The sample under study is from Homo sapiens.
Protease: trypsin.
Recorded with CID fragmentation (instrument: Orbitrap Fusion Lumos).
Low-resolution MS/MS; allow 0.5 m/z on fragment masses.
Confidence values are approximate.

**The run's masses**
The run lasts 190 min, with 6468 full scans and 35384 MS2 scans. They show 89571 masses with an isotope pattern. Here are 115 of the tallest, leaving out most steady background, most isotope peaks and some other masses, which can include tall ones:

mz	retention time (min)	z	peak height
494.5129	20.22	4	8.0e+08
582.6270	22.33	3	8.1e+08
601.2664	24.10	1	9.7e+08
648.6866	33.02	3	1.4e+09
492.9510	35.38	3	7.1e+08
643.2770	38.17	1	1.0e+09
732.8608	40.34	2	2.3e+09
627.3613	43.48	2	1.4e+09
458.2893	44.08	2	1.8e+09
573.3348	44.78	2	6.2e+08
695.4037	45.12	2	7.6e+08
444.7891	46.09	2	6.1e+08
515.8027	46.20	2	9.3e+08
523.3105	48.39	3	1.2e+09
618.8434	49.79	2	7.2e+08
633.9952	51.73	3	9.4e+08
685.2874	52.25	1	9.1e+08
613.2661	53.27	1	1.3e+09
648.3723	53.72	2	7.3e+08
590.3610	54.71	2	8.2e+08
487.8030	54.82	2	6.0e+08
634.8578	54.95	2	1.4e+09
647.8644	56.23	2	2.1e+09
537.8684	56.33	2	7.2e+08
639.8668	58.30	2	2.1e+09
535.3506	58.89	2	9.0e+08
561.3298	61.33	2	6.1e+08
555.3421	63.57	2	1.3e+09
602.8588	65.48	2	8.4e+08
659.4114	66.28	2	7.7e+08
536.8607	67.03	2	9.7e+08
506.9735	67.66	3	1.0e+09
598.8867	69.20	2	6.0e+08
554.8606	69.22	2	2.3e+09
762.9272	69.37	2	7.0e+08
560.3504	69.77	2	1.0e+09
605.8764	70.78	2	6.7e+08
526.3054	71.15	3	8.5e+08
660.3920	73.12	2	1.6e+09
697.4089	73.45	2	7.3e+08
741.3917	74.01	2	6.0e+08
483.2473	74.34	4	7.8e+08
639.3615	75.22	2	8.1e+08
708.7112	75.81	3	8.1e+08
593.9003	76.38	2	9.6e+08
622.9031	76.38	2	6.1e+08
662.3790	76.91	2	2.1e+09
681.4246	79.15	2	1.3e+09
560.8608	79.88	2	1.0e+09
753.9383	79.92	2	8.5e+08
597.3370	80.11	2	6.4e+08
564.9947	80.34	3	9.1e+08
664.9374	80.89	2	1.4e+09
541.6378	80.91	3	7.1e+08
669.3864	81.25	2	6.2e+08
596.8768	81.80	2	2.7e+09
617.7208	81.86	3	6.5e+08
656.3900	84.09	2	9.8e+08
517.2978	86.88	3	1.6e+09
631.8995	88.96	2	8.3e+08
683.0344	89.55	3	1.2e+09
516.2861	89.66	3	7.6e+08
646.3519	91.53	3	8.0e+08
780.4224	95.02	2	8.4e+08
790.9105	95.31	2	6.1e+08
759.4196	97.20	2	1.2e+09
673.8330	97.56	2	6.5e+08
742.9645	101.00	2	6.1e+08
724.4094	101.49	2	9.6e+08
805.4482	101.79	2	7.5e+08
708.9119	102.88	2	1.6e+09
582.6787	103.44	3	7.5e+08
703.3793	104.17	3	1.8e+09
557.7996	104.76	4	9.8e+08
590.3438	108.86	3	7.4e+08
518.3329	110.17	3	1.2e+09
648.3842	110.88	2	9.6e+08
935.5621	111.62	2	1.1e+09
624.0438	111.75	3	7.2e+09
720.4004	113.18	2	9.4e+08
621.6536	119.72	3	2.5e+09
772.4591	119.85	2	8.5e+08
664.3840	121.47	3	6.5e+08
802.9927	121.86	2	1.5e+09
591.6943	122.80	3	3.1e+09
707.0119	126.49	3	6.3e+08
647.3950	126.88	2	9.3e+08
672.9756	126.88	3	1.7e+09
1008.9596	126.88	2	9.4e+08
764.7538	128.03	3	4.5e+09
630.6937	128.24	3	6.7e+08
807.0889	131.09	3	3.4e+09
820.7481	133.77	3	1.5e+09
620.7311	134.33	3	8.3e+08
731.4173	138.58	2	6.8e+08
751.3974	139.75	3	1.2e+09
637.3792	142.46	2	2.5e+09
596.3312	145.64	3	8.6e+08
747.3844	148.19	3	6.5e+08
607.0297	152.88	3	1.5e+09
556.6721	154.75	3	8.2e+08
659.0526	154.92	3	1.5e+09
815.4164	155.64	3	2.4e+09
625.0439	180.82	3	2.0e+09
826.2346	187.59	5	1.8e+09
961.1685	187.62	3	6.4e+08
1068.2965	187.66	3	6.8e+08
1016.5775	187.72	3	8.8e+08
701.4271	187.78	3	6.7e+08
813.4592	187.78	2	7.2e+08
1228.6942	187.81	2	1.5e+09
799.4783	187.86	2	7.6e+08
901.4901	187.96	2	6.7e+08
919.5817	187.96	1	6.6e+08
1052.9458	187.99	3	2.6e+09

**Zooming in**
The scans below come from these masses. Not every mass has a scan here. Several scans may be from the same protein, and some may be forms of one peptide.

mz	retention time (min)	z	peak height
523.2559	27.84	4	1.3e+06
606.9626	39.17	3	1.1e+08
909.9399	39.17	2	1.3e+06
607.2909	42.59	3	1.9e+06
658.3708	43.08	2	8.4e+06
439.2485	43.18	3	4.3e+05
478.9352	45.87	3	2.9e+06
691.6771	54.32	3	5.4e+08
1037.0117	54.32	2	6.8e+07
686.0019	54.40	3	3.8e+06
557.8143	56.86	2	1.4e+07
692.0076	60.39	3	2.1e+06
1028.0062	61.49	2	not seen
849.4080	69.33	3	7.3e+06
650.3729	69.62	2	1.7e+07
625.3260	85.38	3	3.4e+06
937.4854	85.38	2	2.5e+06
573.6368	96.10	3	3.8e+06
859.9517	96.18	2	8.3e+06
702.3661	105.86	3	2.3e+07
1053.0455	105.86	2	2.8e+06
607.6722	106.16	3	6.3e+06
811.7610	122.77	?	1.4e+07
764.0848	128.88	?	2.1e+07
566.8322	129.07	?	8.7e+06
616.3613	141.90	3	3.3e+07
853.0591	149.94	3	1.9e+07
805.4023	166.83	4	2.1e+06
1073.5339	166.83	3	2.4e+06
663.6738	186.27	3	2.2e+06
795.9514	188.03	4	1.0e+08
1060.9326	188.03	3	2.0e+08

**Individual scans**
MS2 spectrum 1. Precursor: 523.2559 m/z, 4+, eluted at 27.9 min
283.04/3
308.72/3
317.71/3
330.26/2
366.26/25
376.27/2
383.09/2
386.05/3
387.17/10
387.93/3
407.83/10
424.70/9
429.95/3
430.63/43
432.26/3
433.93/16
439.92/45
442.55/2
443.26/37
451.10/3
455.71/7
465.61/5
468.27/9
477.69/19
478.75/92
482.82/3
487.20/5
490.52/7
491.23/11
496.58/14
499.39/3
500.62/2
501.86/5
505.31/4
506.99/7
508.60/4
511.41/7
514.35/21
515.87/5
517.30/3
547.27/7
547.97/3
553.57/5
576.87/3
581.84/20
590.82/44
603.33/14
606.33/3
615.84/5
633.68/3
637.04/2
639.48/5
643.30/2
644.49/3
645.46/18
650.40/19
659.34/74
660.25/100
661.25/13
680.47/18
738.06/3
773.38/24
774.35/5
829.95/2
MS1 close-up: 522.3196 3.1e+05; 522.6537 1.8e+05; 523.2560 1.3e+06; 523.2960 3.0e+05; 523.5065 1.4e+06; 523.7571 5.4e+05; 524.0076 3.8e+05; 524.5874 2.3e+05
Match: [TMT6plex]-DRDDAQYSHLGGNWAR
Est. probability: 99%
Matched peaks: 366.26 (b4 2+), 387.17 (y7 2+), 430.63 (y11 3+), 432.26 (y3), 439.92 (b9 3+), 477.69 (b10 3+), 581.84 (b8-H2O 2+), 590.82 (b8 2+), 603.33 (y5), 650.40 (b9-H2O 2+), 659.34 (b9 2+), 660.25 (y6), 661.25 (y6 iso1), 680.47 (y12 2+), 773.38 (y7), 774.35 (y7 iso1)

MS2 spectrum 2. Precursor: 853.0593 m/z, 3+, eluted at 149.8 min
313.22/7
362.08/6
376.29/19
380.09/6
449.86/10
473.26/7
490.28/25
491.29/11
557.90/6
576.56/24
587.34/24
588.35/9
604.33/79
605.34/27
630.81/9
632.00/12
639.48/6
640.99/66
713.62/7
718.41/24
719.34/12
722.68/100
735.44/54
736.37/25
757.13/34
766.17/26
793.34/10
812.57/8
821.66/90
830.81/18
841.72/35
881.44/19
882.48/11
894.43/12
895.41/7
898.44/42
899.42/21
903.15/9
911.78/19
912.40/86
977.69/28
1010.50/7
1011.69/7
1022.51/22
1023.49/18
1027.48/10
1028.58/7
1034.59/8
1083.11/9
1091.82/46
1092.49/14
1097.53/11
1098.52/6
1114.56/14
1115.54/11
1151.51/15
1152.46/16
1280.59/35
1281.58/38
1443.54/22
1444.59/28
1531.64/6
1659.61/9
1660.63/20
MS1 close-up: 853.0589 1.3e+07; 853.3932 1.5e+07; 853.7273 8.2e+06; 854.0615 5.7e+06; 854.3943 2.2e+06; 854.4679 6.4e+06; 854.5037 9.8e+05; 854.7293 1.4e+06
Match: [TMT6plex]-WDFDTQEEYSEYMNNK[TMT6plex]
Est. probability: 99%
Matched peaks: 376.29 (y1), 449.86 (y5 2+), 473.26 (y2-NH3), 490.28 (y2), 491.29 (y2 iso1), 557.90 (y7 2+), 587.34 (y3-NH3), 588.35 (y3-NH3 iso1), 604.33 (y3), 605.34 (y3 iso1), 632.00 (b8-H2O 2+), 639.48 (y8 2+), 640.99 (b8 2+), 718.41 (y4-NH3), 719.34 (y4-NH3 iso1), 722.68 (b9 2+), 735.44 (y4), 736.37 (y4 iso1), 757.13 (b10-H2O 2+), 766.17 (b10 2+), 793.34 (b4), 821.66 (b11-H2O 2+), 830.81 (b11 2+), 881.44 (y5-NH3), 882.48 (y5-NH3 iso1), 894.43 (b5), 895.41 (b5 iso1), 898.44 (y5), 899.42 (y5 iso1), 903.15 (b12-H2O 2+), 911.78 (b12 2+), 977.69 (b13 2+), 1010.50 (y6-NH3), 1022.51 (b6), 1027.48 (y6), 1028.58 (y6 iso1), 1034.59 (b14 2+), 1091.82 (b15 2+), 1097.53 (y7-NH3), 1098.52 (y7-NH3 iso1), 1114.56 (y7), 1115.54 (y7 iso1), 1151.51 (b7), 1280.59 (b8), 1443.54 (b9), 1659.61 (b11)

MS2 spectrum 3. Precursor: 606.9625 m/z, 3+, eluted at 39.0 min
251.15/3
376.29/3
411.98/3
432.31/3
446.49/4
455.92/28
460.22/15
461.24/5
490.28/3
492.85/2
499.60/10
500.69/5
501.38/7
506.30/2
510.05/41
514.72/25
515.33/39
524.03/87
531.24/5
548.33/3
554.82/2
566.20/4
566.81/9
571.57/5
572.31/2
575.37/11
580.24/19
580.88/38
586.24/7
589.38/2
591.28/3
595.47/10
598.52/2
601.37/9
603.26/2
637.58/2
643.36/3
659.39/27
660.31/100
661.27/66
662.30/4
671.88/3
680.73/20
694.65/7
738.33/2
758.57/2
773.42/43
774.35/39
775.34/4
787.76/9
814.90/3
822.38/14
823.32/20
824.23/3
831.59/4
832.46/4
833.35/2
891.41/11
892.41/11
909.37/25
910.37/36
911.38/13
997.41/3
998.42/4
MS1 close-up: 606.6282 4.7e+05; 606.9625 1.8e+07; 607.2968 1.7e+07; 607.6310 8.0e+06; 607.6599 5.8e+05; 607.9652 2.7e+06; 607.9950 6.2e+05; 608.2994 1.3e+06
Against scan 1, the neutral mass is about 271.13 Da lighter. The peaks in common include that scan's y5, y6, y7 and y12 2+. Moved by the same mass, divided by the ion's charge: that scan's b9 2+ to 524.03 (b7 2+ here).
Match: [TMT6plex]-DDAQYSHLGGNWAR
Est. probability: 99%
Matched peaks: 455.92 (y8 2+), 460.22 (b2), 461.24 (b2 iso1), 499.60 (y9 2+), 514.72 (b7-H2O 2+), 524.03 (b7 2+), 531.24 (b3), 580.24 (b8 2+), 580.88 (y10 2+), 586.24 (y5-NH3), 603.26 (y5), 659.39 (b4), 660.31 (y6), 680.73 (y12 2+), 773.42 (y7), 787.76 (b12 2+), 822.38 (b5), 823.32 (b13 2+), 891.41 (b6-H2O), 909.37 (b6), 910.37 (y8), 911.38 (y8 iso1), 997.41 (y9)

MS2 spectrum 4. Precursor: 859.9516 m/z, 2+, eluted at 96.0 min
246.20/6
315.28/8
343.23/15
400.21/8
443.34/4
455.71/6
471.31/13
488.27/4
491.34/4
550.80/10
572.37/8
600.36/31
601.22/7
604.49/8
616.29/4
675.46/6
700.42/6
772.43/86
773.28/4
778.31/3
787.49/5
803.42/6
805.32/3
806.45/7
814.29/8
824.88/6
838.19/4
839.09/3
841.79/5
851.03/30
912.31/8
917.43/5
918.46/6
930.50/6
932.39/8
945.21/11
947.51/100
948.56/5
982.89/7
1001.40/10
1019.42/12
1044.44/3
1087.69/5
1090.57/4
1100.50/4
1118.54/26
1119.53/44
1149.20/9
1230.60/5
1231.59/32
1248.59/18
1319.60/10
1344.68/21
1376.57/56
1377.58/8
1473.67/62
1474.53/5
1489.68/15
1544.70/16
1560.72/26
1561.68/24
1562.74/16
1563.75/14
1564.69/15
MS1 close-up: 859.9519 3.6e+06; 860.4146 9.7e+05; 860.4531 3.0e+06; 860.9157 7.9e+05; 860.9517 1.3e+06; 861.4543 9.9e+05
Match: [TMT6plex]-LGAEGDC[Carbamidomethyl]SVLLEAR
Est. probability: 99%
Matched peaks: 246.20 (y2), 315.28 (a1), 343.23 (b1), 400.21 (b2), 443.34 (a3), 471.31 (b3), 488.27 (y4), 572.37 (a4), 600.36 (b4), 700.42 (y6), 772.43 (b6), 773.28 (b6 iso1), 787.49 (y7), 851.03 (precursor-H2O 2+), 930.50 (y8-NH3), 932.39 (b7), 947.51 (y8), 948.56 (y8 iso1), 1001.40 (b8-H2O), 1019.42 (b8), 1044.44 (y9-H2O), 1090.57 (a9), 1100.50 (b9-H2O), 1118.54 (b9), 1119.53 (y10), 1230.60 (y11-H2O), 1231.59 (b10), 1248.59 (y11), 1319.60 (y12), 1344.68 (b11), 1376.57 (y13), 1377.58 (y13 iso1), 1473.67 (b12), 1474.53 (b12 iso1), 1544.70 (b13)

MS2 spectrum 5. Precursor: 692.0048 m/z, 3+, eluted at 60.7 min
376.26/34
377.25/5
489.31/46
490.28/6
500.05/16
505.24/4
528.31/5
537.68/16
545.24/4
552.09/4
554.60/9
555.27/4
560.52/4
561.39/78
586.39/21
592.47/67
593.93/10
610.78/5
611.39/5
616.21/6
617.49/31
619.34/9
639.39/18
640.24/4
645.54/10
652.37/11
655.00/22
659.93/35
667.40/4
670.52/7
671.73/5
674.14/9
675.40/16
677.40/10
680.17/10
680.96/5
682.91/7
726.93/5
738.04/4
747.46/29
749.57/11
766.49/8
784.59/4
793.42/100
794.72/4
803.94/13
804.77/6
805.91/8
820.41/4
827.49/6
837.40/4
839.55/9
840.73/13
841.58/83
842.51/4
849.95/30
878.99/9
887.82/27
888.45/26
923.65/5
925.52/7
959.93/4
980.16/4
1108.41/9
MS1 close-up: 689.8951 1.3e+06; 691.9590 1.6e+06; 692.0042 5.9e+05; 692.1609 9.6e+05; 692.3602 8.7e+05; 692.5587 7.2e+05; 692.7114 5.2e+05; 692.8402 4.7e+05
Match: [TMT6plex]-Q[Deamidated]C[Carbamidomethyl]C[Carbamidomethyl]GTDGVEANYIK[TMT6plex]
Est. probability: 90%
Matched peaks: 376.26 (y1), 377.25 (y1 iso1), 489.31 (y2), 490.28 (y2 iso1), 505.24 (b7 2+), 554.60 (b8 2+), 619.34 (y9 2+ or b9 2+), 652.37 (y3), 655.00 (b10 2+), 766.49 (y4), 793.42 (b12 2+), 840.73 (b13-H2O 2+), 849.95 (b13 2+), 1108.41 (b8)

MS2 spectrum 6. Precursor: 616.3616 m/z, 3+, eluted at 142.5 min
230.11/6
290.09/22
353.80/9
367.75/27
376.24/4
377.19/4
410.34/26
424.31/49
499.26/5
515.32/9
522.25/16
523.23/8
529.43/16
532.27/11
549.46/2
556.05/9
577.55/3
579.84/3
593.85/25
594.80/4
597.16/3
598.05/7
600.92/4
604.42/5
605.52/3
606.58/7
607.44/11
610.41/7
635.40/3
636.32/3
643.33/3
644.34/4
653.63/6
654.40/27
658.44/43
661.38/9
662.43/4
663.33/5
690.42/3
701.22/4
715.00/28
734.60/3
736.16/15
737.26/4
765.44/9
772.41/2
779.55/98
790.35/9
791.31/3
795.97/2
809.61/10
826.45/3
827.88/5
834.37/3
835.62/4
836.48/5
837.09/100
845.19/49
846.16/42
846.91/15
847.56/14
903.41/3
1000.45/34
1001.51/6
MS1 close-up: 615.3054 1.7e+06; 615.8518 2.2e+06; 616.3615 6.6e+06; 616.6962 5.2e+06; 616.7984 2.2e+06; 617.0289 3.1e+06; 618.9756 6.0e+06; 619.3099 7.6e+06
Match: [TMT6plex]-FK[TMT6plex]IPIEELEDR
Est. probability: 99%
Matched peaks: 290.09 (y2), 367.75 (b2 2+), 424.31 (b3 2+), 515.32 (y4-NH3), 529.43 (b5 2+), 532.27 (y4), 593.85 (b6 2+), 643.33 (y5-H2O), 658.44 (b7 2+), 661.38 (y5), 662.43 (y5 iso1), 715.00 (b8 2+), 734.60 (b2), 736.16 (y10 2+), 779.55 (b9 2+), 790.35 (y6), 791.31 (y6 iso1), 837.09 (b10 2+), 847.56 (b3), 903.41 (y7), 1000.45 (y8), 1001.51 (y8 iso1)

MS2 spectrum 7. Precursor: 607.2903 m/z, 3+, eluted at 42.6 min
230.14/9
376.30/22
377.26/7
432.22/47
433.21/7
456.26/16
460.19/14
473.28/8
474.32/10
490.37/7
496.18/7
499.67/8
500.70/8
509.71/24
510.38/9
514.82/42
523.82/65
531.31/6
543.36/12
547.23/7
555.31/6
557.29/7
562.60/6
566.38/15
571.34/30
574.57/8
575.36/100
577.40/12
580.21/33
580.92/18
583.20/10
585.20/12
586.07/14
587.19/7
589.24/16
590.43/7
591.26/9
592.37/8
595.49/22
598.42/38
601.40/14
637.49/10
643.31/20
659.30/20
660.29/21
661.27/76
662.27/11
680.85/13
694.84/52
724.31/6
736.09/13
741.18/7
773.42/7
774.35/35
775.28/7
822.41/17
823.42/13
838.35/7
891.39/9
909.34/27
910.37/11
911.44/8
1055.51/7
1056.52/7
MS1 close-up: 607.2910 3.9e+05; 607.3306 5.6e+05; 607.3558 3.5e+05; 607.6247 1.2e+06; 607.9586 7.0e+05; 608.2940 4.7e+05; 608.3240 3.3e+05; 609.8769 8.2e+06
Against scan 3, this peptide measures about 0.98 Da heavier. The peaks in common include that scan's b4, b5, b6, b7 2+, b8 2+, y8 2+, y9 2+ and y12 2+.
Match: [TMT6plex]-DDAQYSHLGGN[Deamidated]WAR
Est. probability: 99%
Matched peaks: 432.22 (y3), 433.21 (y3 iso1), 456.26 (y8 2+), 460.19 (b2), 499.67 (y9 2+), 514.82 (b7-H2O 2+), 523.82 (b7 2+), 531.31 (b3), 547.23 (y4), 571.34 (b8-H2O 2+), 580.21 (b8 2+), 601.40 (precursor-H2O 3+), 637.49 (b10 2+), 643.31 (y6-H2O), 659.30 (b4), 661.27 (y6), 662.27 (y6 iso1), 680.85 (y12 2+), 694.84 (b11 2+), 774.35 (y7), 775.28 (y7 iso1), 822.41 (b5), 891.39 (b6-H2O), 909.34 (b6), 910.37 (b6 iso1)

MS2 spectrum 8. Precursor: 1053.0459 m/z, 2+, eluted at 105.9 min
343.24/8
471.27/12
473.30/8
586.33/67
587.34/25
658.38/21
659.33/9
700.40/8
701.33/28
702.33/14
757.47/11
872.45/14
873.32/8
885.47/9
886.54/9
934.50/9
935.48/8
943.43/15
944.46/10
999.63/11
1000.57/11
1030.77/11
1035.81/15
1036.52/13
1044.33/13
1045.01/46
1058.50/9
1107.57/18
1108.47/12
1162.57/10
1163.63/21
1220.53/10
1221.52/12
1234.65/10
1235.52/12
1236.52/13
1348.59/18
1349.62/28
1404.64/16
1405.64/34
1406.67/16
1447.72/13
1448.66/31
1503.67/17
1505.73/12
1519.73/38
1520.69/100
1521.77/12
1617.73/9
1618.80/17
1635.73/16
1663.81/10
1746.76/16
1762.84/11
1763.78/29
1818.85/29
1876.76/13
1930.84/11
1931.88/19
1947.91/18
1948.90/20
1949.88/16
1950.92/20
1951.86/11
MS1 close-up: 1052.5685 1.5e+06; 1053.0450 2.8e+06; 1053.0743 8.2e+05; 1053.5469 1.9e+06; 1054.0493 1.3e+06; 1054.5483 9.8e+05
Match: [TMT6plex]-IQDNNENYQVGLAELR
Est. probability: 99%
Matched peaks: 343.24 (b1), 471.27 (b2), 586.33 (b3), 587.34 (b3 iso1), 658.38 (y6), 659.33 (y6 iso1), 700.40 (b4), 757.47 (y7), 885.47 (y8), 943.43 (b6), 944.46 (b6 iso1), 1044.33 (precursor-H2O 2+), 1045.01 (precursor-NH3 2+), 1162.57 (y10), 1220.53 (b8), 1348.59 (b9), 1405.64 (y12), 1406.67 (y12 iso1), 1447.72 (b10), 1519.73 (y13), 1617.73 (b12 or y14-NH3), 1762.84 (y15), 1930.84 (b15)

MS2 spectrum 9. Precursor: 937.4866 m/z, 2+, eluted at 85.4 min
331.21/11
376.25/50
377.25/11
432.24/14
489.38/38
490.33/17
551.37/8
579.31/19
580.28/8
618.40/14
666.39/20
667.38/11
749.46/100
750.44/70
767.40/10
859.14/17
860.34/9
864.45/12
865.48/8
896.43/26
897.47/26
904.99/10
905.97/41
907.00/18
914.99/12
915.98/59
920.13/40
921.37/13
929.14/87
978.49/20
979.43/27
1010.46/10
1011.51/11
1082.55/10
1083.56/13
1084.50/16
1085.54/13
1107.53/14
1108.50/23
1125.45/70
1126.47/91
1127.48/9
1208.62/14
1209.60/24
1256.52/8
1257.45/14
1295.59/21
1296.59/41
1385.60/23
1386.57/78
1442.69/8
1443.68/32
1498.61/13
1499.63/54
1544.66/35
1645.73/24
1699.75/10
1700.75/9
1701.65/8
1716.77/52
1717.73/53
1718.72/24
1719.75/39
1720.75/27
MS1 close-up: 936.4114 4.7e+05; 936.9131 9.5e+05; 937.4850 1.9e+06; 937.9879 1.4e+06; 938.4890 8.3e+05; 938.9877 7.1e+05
Match: [TMT6plex]-TTFSTENDMEIK[TMT6plex]
Est. probability: 99%
Matched peaks: 331.21 (b1), 376.25 (y1), 377.25 (y1 iso1), 432.24 (b2), 489.38 (y2), 551.37 (a3), 579.31 (b3), 580.28 (b3 iso1), 618.40 (y3), 666.39 (b4), 667.38 (b4 iso1), 749.46 (y4), 767.40 (b5), 864.45 (y5), 865.48 (y5 iso1), 896.43 (b6), 978.49 (y6), 1010.46 (b7), 1107.53 (y7 or b8-H2O), 1108.50 (b8-NH3), 1125.45 (b8), 1208.62 (y8), 1256.52 (b9), 1295.59 (y9), 1385.60 (b10), 1442.69 (y10), 1498.61 (b11)

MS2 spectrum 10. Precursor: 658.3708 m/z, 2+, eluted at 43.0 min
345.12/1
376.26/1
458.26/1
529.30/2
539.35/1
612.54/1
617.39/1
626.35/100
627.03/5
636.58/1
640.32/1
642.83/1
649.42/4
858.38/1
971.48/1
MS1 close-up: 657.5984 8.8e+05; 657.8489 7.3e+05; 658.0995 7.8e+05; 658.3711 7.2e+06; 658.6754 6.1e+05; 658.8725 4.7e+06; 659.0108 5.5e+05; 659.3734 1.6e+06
Match: [TMT6plex]-DLAM[Oxidation]TYK[TMT6plex]
Est. probability: 90%
Matched peaks: 345.12 (b1), 376.26 (y1), 458.26 (b2), 529.30 (b3), 539.35 (y2), 640.32 (y3), 649.42 (precursor-H2O 2+)

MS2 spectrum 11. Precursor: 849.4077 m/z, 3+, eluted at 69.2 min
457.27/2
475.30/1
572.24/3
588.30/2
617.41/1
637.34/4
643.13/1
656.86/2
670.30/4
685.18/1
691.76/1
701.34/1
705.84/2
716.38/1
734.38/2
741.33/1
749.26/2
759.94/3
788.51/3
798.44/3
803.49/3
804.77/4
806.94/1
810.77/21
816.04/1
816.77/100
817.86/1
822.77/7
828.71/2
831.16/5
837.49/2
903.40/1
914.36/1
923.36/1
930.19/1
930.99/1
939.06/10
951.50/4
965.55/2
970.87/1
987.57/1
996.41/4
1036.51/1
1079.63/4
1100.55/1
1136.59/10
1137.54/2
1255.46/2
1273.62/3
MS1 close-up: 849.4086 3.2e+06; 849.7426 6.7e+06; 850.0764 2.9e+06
Match: [TMT6plex]-SAS[Phospho]DASISSGTHGQYSILQTAR
Est. probability: 60%
Alternatives: [TMT6plex]-S[Phospho]ASDASISSGTHGQYSILQTAR [35%]
Matched peaks (top candidate): 572.24 (b4-H3PO4), 656.86 (b12-H3PO4 2+), 670.30 (b4), 749.26 (b14-H3PO4 2+), 759.94 (y14 2+), 788.51 (y7), 798.44 (b14 2+), 803.49 (y15 2+), 816.77 (precursor-H3PO4 3+), 831.16 (b15-H3PO4 2+), 939.06 (y18 2+), 951.50 (y8), 996.41 (y19 2+), 1079.63 (y9), 1136.59 (y10)

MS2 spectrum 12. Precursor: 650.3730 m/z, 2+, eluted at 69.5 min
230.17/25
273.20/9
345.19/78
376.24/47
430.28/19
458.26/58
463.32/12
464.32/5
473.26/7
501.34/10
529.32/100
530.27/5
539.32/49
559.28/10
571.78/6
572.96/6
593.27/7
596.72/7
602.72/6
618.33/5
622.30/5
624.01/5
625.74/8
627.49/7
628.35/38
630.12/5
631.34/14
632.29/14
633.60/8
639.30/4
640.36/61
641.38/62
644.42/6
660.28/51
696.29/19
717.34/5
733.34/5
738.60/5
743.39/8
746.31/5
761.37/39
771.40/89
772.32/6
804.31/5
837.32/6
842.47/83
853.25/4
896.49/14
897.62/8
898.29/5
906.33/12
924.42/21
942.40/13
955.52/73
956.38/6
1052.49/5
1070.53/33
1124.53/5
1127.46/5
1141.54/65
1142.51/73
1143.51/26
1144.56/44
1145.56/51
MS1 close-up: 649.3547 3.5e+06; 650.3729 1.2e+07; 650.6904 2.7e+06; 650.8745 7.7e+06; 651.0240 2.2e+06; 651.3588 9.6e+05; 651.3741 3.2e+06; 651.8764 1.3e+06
Relative to scan 10, this peptide measures about 16.00 Da lighter. Recurring here: that scan's b1, b2, b3, y1, y2 and y3.
Match: [TMT6plex]-DLAMTYK[TMT6plex]
Est. probability: 99%
Matched peaks: 345.19 (b1), 376.24 (y1), 430.28 (a2), 458.26 (b2), 501.34 (a3), 529.32 (b3), 530.27 (b3 iso1), 539.32 (y2), 622.30 (y3-H2O), 640.36 (y3), 641.38 (precursor-H2O 2+), 660.28 (b4), 733.34 (a5), 743.39 (b5-H2O), 761.37 (b5), 771.40 (y4), 772.32 (y4 iso1), 842.47 (y5), 896.49 (a6), 906.33 (b6-H2O), 924.42 (b6), 955.52 (y6), 956.38 (y6 iso1)

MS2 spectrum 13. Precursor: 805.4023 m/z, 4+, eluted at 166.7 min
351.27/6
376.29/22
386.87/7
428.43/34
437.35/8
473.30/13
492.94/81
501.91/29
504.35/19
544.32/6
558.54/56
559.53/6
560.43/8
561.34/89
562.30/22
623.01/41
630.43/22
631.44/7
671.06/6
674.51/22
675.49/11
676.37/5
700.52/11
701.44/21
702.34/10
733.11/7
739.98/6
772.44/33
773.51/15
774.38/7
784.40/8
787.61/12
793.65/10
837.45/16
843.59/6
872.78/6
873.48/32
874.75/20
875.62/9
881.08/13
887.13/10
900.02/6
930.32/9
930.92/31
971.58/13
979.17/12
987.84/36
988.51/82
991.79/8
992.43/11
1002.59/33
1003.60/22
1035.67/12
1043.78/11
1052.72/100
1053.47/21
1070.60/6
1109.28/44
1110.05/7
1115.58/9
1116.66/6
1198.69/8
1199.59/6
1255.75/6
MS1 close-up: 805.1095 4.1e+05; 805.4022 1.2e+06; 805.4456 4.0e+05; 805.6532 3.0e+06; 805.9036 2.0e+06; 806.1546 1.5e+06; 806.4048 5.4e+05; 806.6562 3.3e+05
Match: [TMT6plex]-VTSIAATELEDDDDDYSSSTSLLGQK[TMT6plex]
Est. probability: 99%
Matched peaks: 351.27 (b5 2+), 376.29 (y1), 501.91 (b8 2+), 504.35 (y2), 544.32 (y3-NH3), 558.54 (b9 2+), 561.34 (y3), 562.30 (y3 iso1), 623.01 (b10 2+), 630.43 (b4), 631.44 (b4 iso1), 674.51 (y4), 675.49 (y4 iso1), 700.52 (y11 2+), 701.44 (b5), 702.34 (b5 iso1), 772.44 (b6), 773.51 (b6 iso1), 787.61 (y5), 930.92 (y15 2+), 979.17 (y16-H2O 2+), 987.84 (y16 2+), 992.43 (b16 2+), 1002.59 (b8), 1003.60 (b8 iso1), 1035.67 (b17 2+), 1052.72 (y17 2+), 1109.28 (y18 2+), 1115.58 (b9), 1116.66 (b9 iso1)

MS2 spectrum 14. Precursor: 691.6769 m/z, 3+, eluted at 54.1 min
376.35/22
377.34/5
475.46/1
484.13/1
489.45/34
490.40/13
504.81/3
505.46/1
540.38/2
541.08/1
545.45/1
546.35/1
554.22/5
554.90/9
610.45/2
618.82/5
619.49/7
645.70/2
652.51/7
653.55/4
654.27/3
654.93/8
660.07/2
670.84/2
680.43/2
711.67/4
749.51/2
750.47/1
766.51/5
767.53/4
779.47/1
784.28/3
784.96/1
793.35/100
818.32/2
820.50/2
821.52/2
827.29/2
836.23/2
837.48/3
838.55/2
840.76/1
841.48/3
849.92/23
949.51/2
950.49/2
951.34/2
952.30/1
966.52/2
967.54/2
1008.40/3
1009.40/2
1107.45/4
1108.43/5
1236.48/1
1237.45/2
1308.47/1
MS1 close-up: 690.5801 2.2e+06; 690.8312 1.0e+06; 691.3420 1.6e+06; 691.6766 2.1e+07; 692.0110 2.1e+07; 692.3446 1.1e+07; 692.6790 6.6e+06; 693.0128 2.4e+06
Against scan 5, the neutral mass is about 0.98 Da lighter. Recurring here: that scan's b7 2+, b8 2+, y1, y2, y3 and y4.
Match: [TMT6plex]-QC[Carbamidomethyl]C[Carbamidomethyl]GTDGVEANYIK[TMT6plex]
Est. probability: 99%
Matched peaks: 376.35 (y1), 377.34 (y1 iso1), 489.45 (y2), 490.40 (y2 iso1), 504.81 (b7 2+), 554.22 (b8 2+), 618.82 (b9 2+), 619.49 (y9 2+), 652.51 (y3), 653.55 (y3 iso1), 654.27 (b10 2+), 711.67 (b11 2+), 766.51 (y4), 820.50 (y5-NH3), 837.48 (y5), 838.55 (y5 iso1), 1008.40 (b7), 1107.45 (b8)

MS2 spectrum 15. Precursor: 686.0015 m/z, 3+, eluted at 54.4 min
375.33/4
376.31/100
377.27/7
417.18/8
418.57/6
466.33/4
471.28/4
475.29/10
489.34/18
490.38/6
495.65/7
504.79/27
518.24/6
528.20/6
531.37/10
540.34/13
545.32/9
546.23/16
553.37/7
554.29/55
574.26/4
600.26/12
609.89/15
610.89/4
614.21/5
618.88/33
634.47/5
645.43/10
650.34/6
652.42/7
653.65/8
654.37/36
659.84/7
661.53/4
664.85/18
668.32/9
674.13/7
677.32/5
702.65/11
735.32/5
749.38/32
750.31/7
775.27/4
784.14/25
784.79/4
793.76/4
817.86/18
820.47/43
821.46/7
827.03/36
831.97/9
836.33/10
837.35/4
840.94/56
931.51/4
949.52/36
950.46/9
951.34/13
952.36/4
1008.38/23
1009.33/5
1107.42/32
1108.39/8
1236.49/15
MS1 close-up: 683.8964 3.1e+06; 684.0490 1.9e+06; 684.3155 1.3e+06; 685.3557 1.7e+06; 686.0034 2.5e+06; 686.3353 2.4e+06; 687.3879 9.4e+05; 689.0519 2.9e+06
Against scan 14, the neutral mass is about 17.03 Da lighter. The peaks in common include that scan's b7 2+, b8, b8 2+, b9 2+, b10 2+, y1, y2 and y3. Shifted by that mass: that scan's y4 to 749.38, y5 to 820.47.
Match: [TMT6plex]-QC[Carbamidomethyl]C[Carbamidomethyl]GTDGVEAN[Ammonia-loss]YIK[TMT6plex]
Est. probability: 75%
Matched peaks: 375.33 (y4 2+), 376.31 (y1), 377.27 (y1 iso1), 471.28 (y2-H2O), 475.29 (y6 2+), 489.34 (y2), 490.38 (y2 iso1), 495.65 (b7-H2O 2+), 504.79 (b7 2+), 518.24 (b2), 545.32 (b8-H2O 2+), 553.37 (y8 2+), 554.29 (b8 2+), 609.89 (b9-H2O 2+), 618.88 (b9 2+), 634.47 (y3-H2O), 645.43 (b10-H2O 2+), 650.34 (a3), 652.42 (y3), 654.37 (b10 2+), 661.53 (y10 2+), 702.65 (b11 2+), 735.32 (b4), 749.38 (y4), 750.31 (y4 iso1), 775.27 (b12-H2O 2+), 784.14 (b12 2+), 820.47 (y5), 821.46 (y5 iso1), 831.97 (b13-H2O 2+), 836.33 (b5), 837.35 (b5 iso1), 840.94 (b13 2+), 931.51 (y6-H2O), 949.52 (y6), 950.46 (y6 iso1), 951.34 (b6), 952.36 (b6 iso1), 1008.38 (b7), 1009.33 (b7 iso1), 1107.42 (b8), 1108.39 (b8 iso1), 1236.49 (b9)

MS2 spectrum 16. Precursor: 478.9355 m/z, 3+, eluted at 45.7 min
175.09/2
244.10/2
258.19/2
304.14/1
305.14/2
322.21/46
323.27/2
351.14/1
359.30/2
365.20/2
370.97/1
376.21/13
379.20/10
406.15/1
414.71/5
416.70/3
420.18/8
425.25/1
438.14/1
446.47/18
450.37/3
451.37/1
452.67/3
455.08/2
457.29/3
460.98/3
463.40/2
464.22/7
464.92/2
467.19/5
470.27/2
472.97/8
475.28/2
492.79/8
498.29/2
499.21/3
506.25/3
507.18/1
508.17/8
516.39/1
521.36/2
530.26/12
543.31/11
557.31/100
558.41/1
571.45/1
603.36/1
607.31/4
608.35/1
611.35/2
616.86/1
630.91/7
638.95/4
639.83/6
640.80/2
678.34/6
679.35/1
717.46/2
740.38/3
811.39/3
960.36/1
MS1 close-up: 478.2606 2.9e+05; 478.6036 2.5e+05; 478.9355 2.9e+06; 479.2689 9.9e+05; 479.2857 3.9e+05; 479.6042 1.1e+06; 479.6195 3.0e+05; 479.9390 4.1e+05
Match: [TMT6plex]-RELEAVGEFR
Est. probability: 99%
Matched peaks: 305.14 (y2-NH3), 322.21 (y2), 379.20 (b4 2+), 414.71 (b5 2+), 460.98 (y8 2+), 464.22 (b6 2+), 492.79 (b7 2+), 498.29 (b2-NH3), 508.17 (y4), 557.31 (b8 2+), 607.31 (y5), 608.35 (y5 iso1), 630.91 (b9 2+), 678.34 (y6), 679.35 (y6 iso1), 740.38 (b4-NH3)

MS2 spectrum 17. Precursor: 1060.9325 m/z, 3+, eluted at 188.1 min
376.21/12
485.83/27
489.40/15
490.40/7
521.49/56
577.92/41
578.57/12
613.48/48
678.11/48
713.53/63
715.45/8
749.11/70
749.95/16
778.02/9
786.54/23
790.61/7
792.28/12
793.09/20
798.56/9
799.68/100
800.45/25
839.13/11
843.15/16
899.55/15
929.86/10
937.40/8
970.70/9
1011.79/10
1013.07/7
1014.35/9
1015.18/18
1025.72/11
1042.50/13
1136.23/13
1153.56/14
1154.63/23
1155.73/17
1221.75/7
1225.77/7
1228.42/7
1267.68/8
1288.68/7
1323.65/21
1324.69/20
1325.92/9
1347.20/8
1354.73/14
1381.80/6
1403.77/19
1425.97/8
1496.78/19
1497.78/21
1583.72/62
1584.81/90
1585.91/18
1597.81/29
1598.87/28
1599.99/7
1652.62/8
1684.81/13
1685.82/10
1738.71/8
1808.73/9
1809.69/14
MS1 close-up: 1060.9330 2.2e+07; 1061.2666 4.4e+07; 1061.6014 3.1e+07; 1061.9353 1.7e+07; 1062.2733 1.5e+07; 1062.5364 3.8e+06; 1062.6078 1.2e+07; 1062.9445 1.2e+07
Match: [TMT6plex]-TISALAIAALAEAATPYGIESFDSVLK[TMT6plex]
Est. probability: 99%
Matched peaks: 376.21 (y1), 485.83 (b8 2+), 489.40 (y2), 521.49 (b9 2+), 613.48 (b11 2+), 678.11 (b12 2+), 713.53 (b13 2+), 715.45 (b5), 749.11 (b14 2+), 786.54 (b6), 790.61 (b15-H2O 2+), 792.28 (y12 2+), 799.68 (b15 2+), 839.13 (b16-H2O 2+), 843.15 (y13 2+), 899.55 (b7), 929.86 (b17 2+), 937.40 (y6), 1014.35 (b19 2+ or y17 2+), 1153.56 (y8), 1154.63 (b10), 1155.73 (b10 iso1), 1225.77 (b11), 1323.65 (y10), 1324.69 (y10 iso1), 1347.20 (b25 2+), 1354.73 (b12), 1425.97 (y26 2+), 1496.78 (b14), 1497.78 (b14 iso1), 1583.72 (y12), 1597.81 (b15), 1598.87 (b15 iso1), 1684.81 (y13), 1685.82 (y13 iso1)

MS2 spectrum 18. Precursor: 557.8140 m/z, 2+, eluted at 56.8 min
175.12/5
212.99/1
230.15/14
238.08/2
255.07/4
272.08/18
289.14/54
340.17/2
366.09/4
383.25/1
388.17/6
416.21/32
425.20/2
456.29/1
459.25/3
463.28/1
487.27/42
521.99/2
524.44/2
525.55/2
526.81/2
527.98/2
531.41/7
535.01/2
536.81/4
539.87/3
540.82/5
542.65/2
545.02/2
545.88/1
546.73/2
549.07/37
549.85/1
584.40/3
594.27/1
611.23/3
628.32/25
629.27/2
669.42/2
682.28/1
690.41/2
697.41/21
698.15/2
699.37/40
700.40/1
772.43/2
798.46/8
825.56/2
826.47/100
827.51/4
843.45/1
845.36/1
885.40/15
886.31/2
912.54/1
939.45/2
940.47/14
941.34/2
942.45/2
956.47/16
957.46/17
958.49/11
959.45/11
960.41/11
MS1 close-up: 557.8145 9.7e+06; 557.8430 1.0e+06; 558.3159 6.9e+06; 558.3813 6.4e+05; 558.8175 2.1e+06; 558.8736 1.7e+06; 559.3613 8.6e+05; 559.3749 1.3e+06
Match: [TMT6plex]-WAPLENR
Est. probability: 99%
Matched peaks: 175.12 (y1), 272.08 (y2-NH3), 289.14 (y2), 388.17 (a1), 416.21 (b1), 459.25 (a2), 487.27 (b2), 531.41 (y4), 549.07 (precursor-H2O 2+), 584.40 (b3), 611.23 (y5-NH3), 628.32 (y5), 629.27 (y5 iso1), 669.42 (a4), 697.41 (b4), 699.37 (y6), 700.40 (y6 iso1), 798.46 (a5), 826.47 (b5), 827.51 (b5 iso1), 940.47 (b6), 941.34 (b6 iso1)

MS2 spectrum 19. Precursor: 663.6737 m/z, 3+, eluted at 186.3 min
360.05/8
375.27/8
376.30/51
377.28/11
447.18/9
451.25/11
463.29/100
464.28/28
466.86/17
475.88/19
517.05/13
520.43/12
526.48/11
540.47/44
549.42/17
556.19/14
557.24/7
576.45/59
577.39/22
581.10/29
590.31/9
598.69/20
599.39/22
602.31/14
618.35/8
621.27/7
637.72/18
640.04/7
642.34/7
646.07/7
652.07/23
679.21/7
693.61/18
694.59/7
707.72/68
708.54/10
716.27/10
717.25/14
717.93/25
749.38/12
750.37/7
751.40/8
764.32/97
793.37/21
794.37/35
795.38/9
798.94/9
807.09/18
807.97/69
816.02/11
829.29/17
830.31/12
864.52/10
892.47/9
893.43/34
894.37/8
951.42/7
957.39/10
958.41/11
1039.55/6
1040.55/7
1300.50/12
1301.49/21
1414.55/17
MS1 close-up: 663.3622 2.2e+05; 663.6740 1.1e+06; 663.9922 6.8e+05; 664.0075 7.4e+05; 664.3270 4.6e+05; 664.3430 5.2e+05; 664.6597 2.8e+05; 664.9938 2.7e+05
Match: DEDPVC[Carbamidomethyl]LQLDDILSK[TMT6plex]
Est. probability: 99%
Matched peaks: 360.05 (b3), 376.30 (y1), 377.28 (y1 iso1), 463.29 (y2), 464.28 (y2 iso1), 517.05 (y7 2+), 556.19 (b5), 557.24 (b5 iso1), 576.45 (y3), 577.39 (y3 iso1), 581.10 (y8 2+), 637.72 (y9 2+), 707.72 (b12 2+), 716.27 (b6), 717.25 (y10 2+), 764.32 (b13 2+), 829.29 (b7), 957.39 (b8), 1300.50 (b11)

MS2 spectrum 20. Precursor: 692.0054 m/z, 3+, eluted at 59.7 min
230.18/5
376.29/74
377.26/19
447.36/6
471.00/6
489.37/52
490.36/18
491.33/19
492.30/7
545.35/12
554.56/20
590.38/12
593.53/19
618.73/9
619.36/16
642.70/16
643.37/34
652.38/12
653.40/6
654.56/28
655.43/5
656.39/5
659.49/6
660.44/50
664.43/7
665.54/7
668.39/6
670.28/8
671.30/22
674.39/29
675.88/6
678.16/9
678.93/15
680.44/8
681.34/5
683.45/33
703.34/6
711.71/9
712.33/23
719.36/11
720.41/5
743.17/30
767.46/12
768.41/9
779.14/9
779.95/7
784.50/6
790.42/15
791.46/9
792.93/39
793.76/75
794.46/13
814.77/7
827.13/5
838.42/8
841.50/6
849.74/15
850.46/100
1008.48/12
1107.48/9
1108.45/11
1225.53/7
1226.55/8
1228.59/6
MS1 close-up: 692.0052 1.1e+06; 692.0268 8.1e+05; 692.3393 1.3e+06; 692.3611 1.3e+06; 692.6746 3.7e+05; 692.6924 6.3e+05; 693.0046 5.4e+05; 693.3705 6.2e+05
The same precursor as scan 5. A modification may sit on another residue here, which would move the fragments between the two sites. Shared peaks include that scan's b8 2+, b10 2+, b12 2+, y1, y2 and y3.
Match: [TMT6plex]-QC[Carbamidomethyl]C[Carbamidomethyl]GTDGVEAN[Deamidated]YIK[TMT6plex]
Est. probability: 98%
Matched peaks: 376.29 (y1), 377.26 (y1 iso1), 489.37 (y2), 545.35 (b8-H2O 2+), 554.56 (b8 2+), 618.73 (b9 2+), 652.38 (y3), 653.40 (y3 iso1), 654.56 (b10 2+), 670.28 (y10 2+), 678.16 (b3), 711.71 (b11 2+), 767.46 (y4), 779.14 (y12 2+), 784.50 (b12-H2O 2+), 793.76 (b12 2+), 838.42 (y5), 849.74 (b13 2+ or y13-H2O 2+), 1008.48 (b7), 1107.48 (b8)

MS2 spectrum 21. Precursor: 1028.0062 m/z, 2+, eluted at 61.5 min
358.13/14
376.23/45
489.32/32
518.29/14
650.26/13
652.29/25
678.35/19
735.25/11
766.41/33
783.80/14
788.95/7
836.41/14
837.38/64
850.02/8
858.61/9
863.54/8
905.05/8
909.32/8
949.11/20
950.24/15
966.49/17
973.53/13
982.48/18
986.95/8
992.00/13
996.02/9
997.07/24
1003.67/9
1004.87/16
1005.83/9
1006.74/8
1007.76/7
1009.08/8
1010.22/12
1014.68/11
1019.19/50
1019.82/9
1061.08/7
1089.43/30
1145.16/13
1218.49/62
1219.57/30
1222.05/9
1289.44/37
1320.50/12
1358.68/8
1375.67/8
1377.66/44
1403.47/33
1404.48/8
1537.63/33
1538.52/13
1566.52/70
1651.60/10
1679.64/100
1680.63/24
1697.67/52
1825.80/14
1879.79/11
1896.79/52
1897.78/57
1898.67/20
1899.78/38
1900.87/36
Relative to scan 14, the neutral mass is about 18.01 Da lighter. Recurring here: scan 14's y1, y2, y3, y4 and y5. Moved by the same mass: scan 14's b8 to 1089.43.
Match: [TMT6plex]-QC[Carbamidomethyl]C[Carbamidomethyl]GTD[Dehydrated]GVEANYIK[TMT6plex]
Est. probability: 85%
Matched peaks: 358.13 (b1), 376.23 (y1), 489.32 (y2), 518.29 (b2), 650.26 (a3), 652.29 (y3), 678.35 (b3), 735.25 (b4), 766.41 (y4), 836.41 (b5), 837.38 (y5), 966.49 (y6), 1019.19 (precursor-H2O 2+), 1089.43 (b8), 1218.49 (b9), 1219.57 (y9), 1289.44 (b10), 1320.50 (y10), 1375.67 (a11), 1377.66 (y11), 1403.47 (b11), 1404.48 (b11 iso1), 1537.63 (y12), 1538.52 (y12 iso1), 1566.52 (b12), 1679.64 (b13), 1697.67 (y13)

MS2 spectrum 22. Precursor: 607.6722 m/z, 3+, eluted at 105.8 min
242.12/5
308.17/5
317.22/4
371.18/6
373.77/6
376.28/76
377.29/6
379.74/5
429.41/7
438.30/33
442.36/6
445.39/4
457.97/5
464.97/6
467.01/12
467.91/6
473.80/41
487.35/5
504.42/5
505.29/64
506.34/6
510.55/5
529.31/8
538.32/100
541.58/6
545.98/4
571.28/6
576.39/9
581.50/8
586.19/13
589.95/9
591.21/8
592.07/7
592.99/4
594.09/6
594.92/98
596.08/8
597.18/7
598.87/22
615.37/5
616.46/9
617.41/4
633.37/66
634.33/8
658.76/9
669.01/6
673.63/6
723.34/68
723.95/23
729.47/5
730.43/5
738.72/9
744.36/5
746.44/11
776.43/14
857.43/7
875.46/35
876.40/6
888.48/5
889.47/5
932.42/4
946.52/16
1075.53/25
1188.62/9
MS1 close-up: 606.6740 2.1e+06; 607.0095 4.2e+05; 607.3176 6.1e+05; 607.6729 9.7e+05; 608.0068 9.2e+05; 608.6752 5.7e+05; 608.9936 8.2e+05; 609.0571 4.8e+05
Match: [TMT6plex]-GDSSSLVAELQEK[TMT6plex]
Est. probability: 99%
Matched peaks: 317.22 (y3 2+), 373.77 (y4 2+), 376.28 (y1), 377.29 (y1 iso1), 379.74 (b6-H2O 2+), 438.30 (b7 2+), 473.80 (y6 2+ or b8 2+), 487.35 (y2-H2O), 505.29 (y2), 506.34 (y2 iso1), 529.31 (b9-H2O 2+), 538.32 (b9 2+), 576.39 (b4), 594.92 (b10 2+), 615.37 (y3-H2O), 633.37 (y3), 634.33 (y3 iso1), 658.76 (b11 2+), 723.34 (b12 2+), 729.47 (y4-NH3), 746.44 (y4), 776.43 (b6), 875.46 (y5 or b7), 946.52 (y6 or b8), 1075.53 (b9), 1188.62 (b10)

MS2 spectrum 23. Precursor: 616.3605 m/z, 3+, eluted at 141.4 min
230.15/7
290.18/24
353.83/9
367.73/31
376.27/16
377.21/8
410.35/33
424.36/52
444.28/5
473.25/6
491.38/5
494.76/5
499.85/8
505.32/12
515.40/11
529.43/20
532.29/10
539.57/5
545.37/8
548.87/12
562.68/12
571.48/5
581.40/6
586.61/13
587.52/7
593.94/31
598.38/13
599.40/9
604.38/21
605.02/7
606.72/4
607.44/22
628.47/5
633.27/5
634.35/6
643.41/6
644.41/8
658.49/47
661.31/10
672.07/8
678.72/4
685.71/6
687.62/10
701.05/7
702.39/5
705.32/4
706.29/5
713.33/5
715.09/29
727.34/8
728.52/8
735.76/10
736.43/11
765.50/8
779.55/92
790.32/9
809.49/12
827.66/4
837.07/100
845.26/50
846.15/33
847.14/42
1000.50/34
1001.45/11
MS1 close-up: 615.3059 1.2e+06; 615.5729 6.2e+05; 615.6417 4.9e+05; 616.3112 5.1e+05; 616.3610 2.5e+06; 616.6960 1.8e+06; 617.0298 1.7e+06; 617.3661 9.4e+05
The same precursor as scan 6. Shared peaks include that scan's b9 2+, b10 2+, y2, y4, y5, y6, y8 and y10 2+.
Match: [TMT6plex]-FK[TMT6plex]IPIEELEDR
Est. probability: 99%
Matched peaks: 290.18 (y2), 367.73 (b2 2+), 424.36 (b3 2+), 529.43 (b5 2+), 532.29 (y4), 593.94 (b6 2+), 658.49 (b7 2+), 661.31 (y5), 715.09 (b8 2+), 735.76 (y10 2+), 779.55 (b9 2+), 790.32 (y6), 837.07 (b10 2+), 1000.50 (y8), 1001.45 (y8 iso1)

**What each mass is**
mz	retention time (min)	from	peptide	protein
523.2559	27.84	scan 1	[TMT6plex]-DRDDAQYSHLGGNWAR	CD3D
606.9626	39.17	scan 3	[TMT6plex]-DDAQYSHLGGNWAR	CD3D
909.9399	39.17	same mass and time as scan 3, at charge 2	[TMT6plex]-DDAQYSHLGGNWAR	CD3D
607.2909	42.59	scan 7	[TMT6plex]-DDAQYSHLGGN[Deamidated]WAR	CD3D
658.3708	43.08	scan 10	[TMT6plex]-DLAM[Oxidation]TYK[TMT6plex]	NDE1
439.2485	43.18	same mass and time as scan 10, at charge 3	[TMT6plex]-DLAM[Oxidation]TYK[TMT6plex]	NDE1
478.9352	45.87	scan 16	[TMT6plex]-RELEAVGEFR	SYNJ2
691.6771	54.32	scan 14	[TMT6plex]-QC[Carbamidomethyl]C[Carbamidomethyl]GTDGVEANYIK[TMT6plex]	SF3B1
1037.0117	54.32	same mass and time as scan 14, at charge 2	[TMT6plex]-QC[Carbamidomethyl]C[Carbamidomethyl]GTDGVEANYIK[TMT6plex]	SF3B1
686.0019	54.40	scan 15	[TMT6plex]-QC[Carbamidomethyl]C[Carbamidomethyl]GTDGVEAN[Ammonia-loss]YIK[TMT6plex] (uncertain)	SF3B1, if the peptide is right
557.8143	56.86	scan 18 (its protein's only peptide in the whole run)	[TMT6plex]-WAPLENR	WDR73 (rests on one peptide)
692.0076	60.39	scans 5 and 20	[TMT6plex]-QC[Carbamidomethyl]C[Carbamidomethyl]GTDGVEAN[Deamidated]YIK[TMT6plex]	SF3B1
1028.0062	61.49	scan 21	[TMT6plex]-QC[Carbamidomethyl]C[Carbamidomethyl]GTD[Dehydrated]GVEANYIK[TMT6plex]	SF3B1
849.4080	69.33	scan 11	[TMT6plex]-SAS[Phospho]DASISSGTHGQYSILQTAR (site uncertain)	SYNJ2
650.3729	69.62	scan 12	[TMT6plex]-DLAMTYK[TMT6plex]	NDE1
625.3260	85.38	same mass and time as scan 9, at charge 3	[TMT6plex]-TTFSTENDMEIK[TMT6plex]	RB1CC1
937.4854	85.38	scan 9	[TMT6plex]-TTFSTENDMEIK[TMT6plex]	RB1CC1
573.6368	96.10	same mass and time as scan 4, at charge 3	[TMT6plex]-LGAEGDC[Carbamidomethyl]SVLLEAR	SYNJ2
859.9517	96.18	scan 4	[TMT6plex]-LGAEGDC[Carbamidomethyl]SVLLEAR	SYNJ2
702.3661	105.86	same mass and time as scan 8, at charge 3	[TMT6plex]-IQDNNENYQVGLAELR	RB1CC1
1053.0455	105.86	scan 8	[TMT6plex]-IQDNNENYQVGLAELR	RB1CC1
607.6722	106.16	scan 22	[TMT6plex]-GDSSSLVAELQEK[TMT6plex]	RB1CC1
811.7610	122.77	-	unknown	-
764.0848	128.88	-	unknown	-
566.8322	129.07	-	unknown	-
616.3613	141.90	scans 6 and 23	[TMT6plex]-FK[TMT6plex]IPIEELEDR	CD3D
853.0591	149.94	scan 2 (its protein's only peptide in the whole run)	[TMT6plex]-WDFDTQEEYSEYMNNK[TMT6plex]	IK (rests on one peptide)
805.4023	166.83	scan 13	[TMT6plex]-VTSIAATELEDDDDDYSSSTSLLGQK[TMT6plex]	SF3B1
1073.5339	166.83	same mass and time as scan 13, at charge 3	[TMT6plex]-VTSIAATELEDDDDDYSSSTSLLGQK[TMT6plex]	SF3B1
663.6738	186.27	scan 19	DEDPVC[Carbamidomethyl]LQLDDILSK[TMT6plex]	TXNL4B
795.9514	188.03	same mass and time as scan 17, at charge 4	[TMT6plex]-TISALAIAALAEAATPYGIESFDSVLK[TMT6plex]	SF3B1
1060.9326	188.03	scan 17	[TMT6plex]-TISALAIAALAEAATPYGIESFDSVLK[TMT6plex]	SF3B1

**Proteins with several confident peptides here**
- Scans 1, 3, 6, 7 and 23: 3 peptides of T-cell surface glycoprotein CD3 delta chain (CD3D, P04234). These scans cover residues 22-32 and 154-169 of its 171 residues.
- Scans 4, 11 and 16: 3 peptides of Synaptojanin-2 (SYNJ2, O15056). These scans cover residues 13-26, 1079-1088 and 1122-1143 of its 1496 residues.
- Scans 5, 13, 14, 17, 20 and 21: 3 peptides of Splicing factor 3B subunit 1 (SF3B1, O75533). These scans cover residues 55-80, 703-729 and 794-807 of its 1304 residues. Scan 15 may belong here too.
- Scans 8, 9 and 22: 3 peptides of RB1-inducible coiled-coil protein 1 (RB1CC1, Q8TDY2). These scans cover residues 90-101, 1111-1126 and 1282-1294 of its 1594 residues.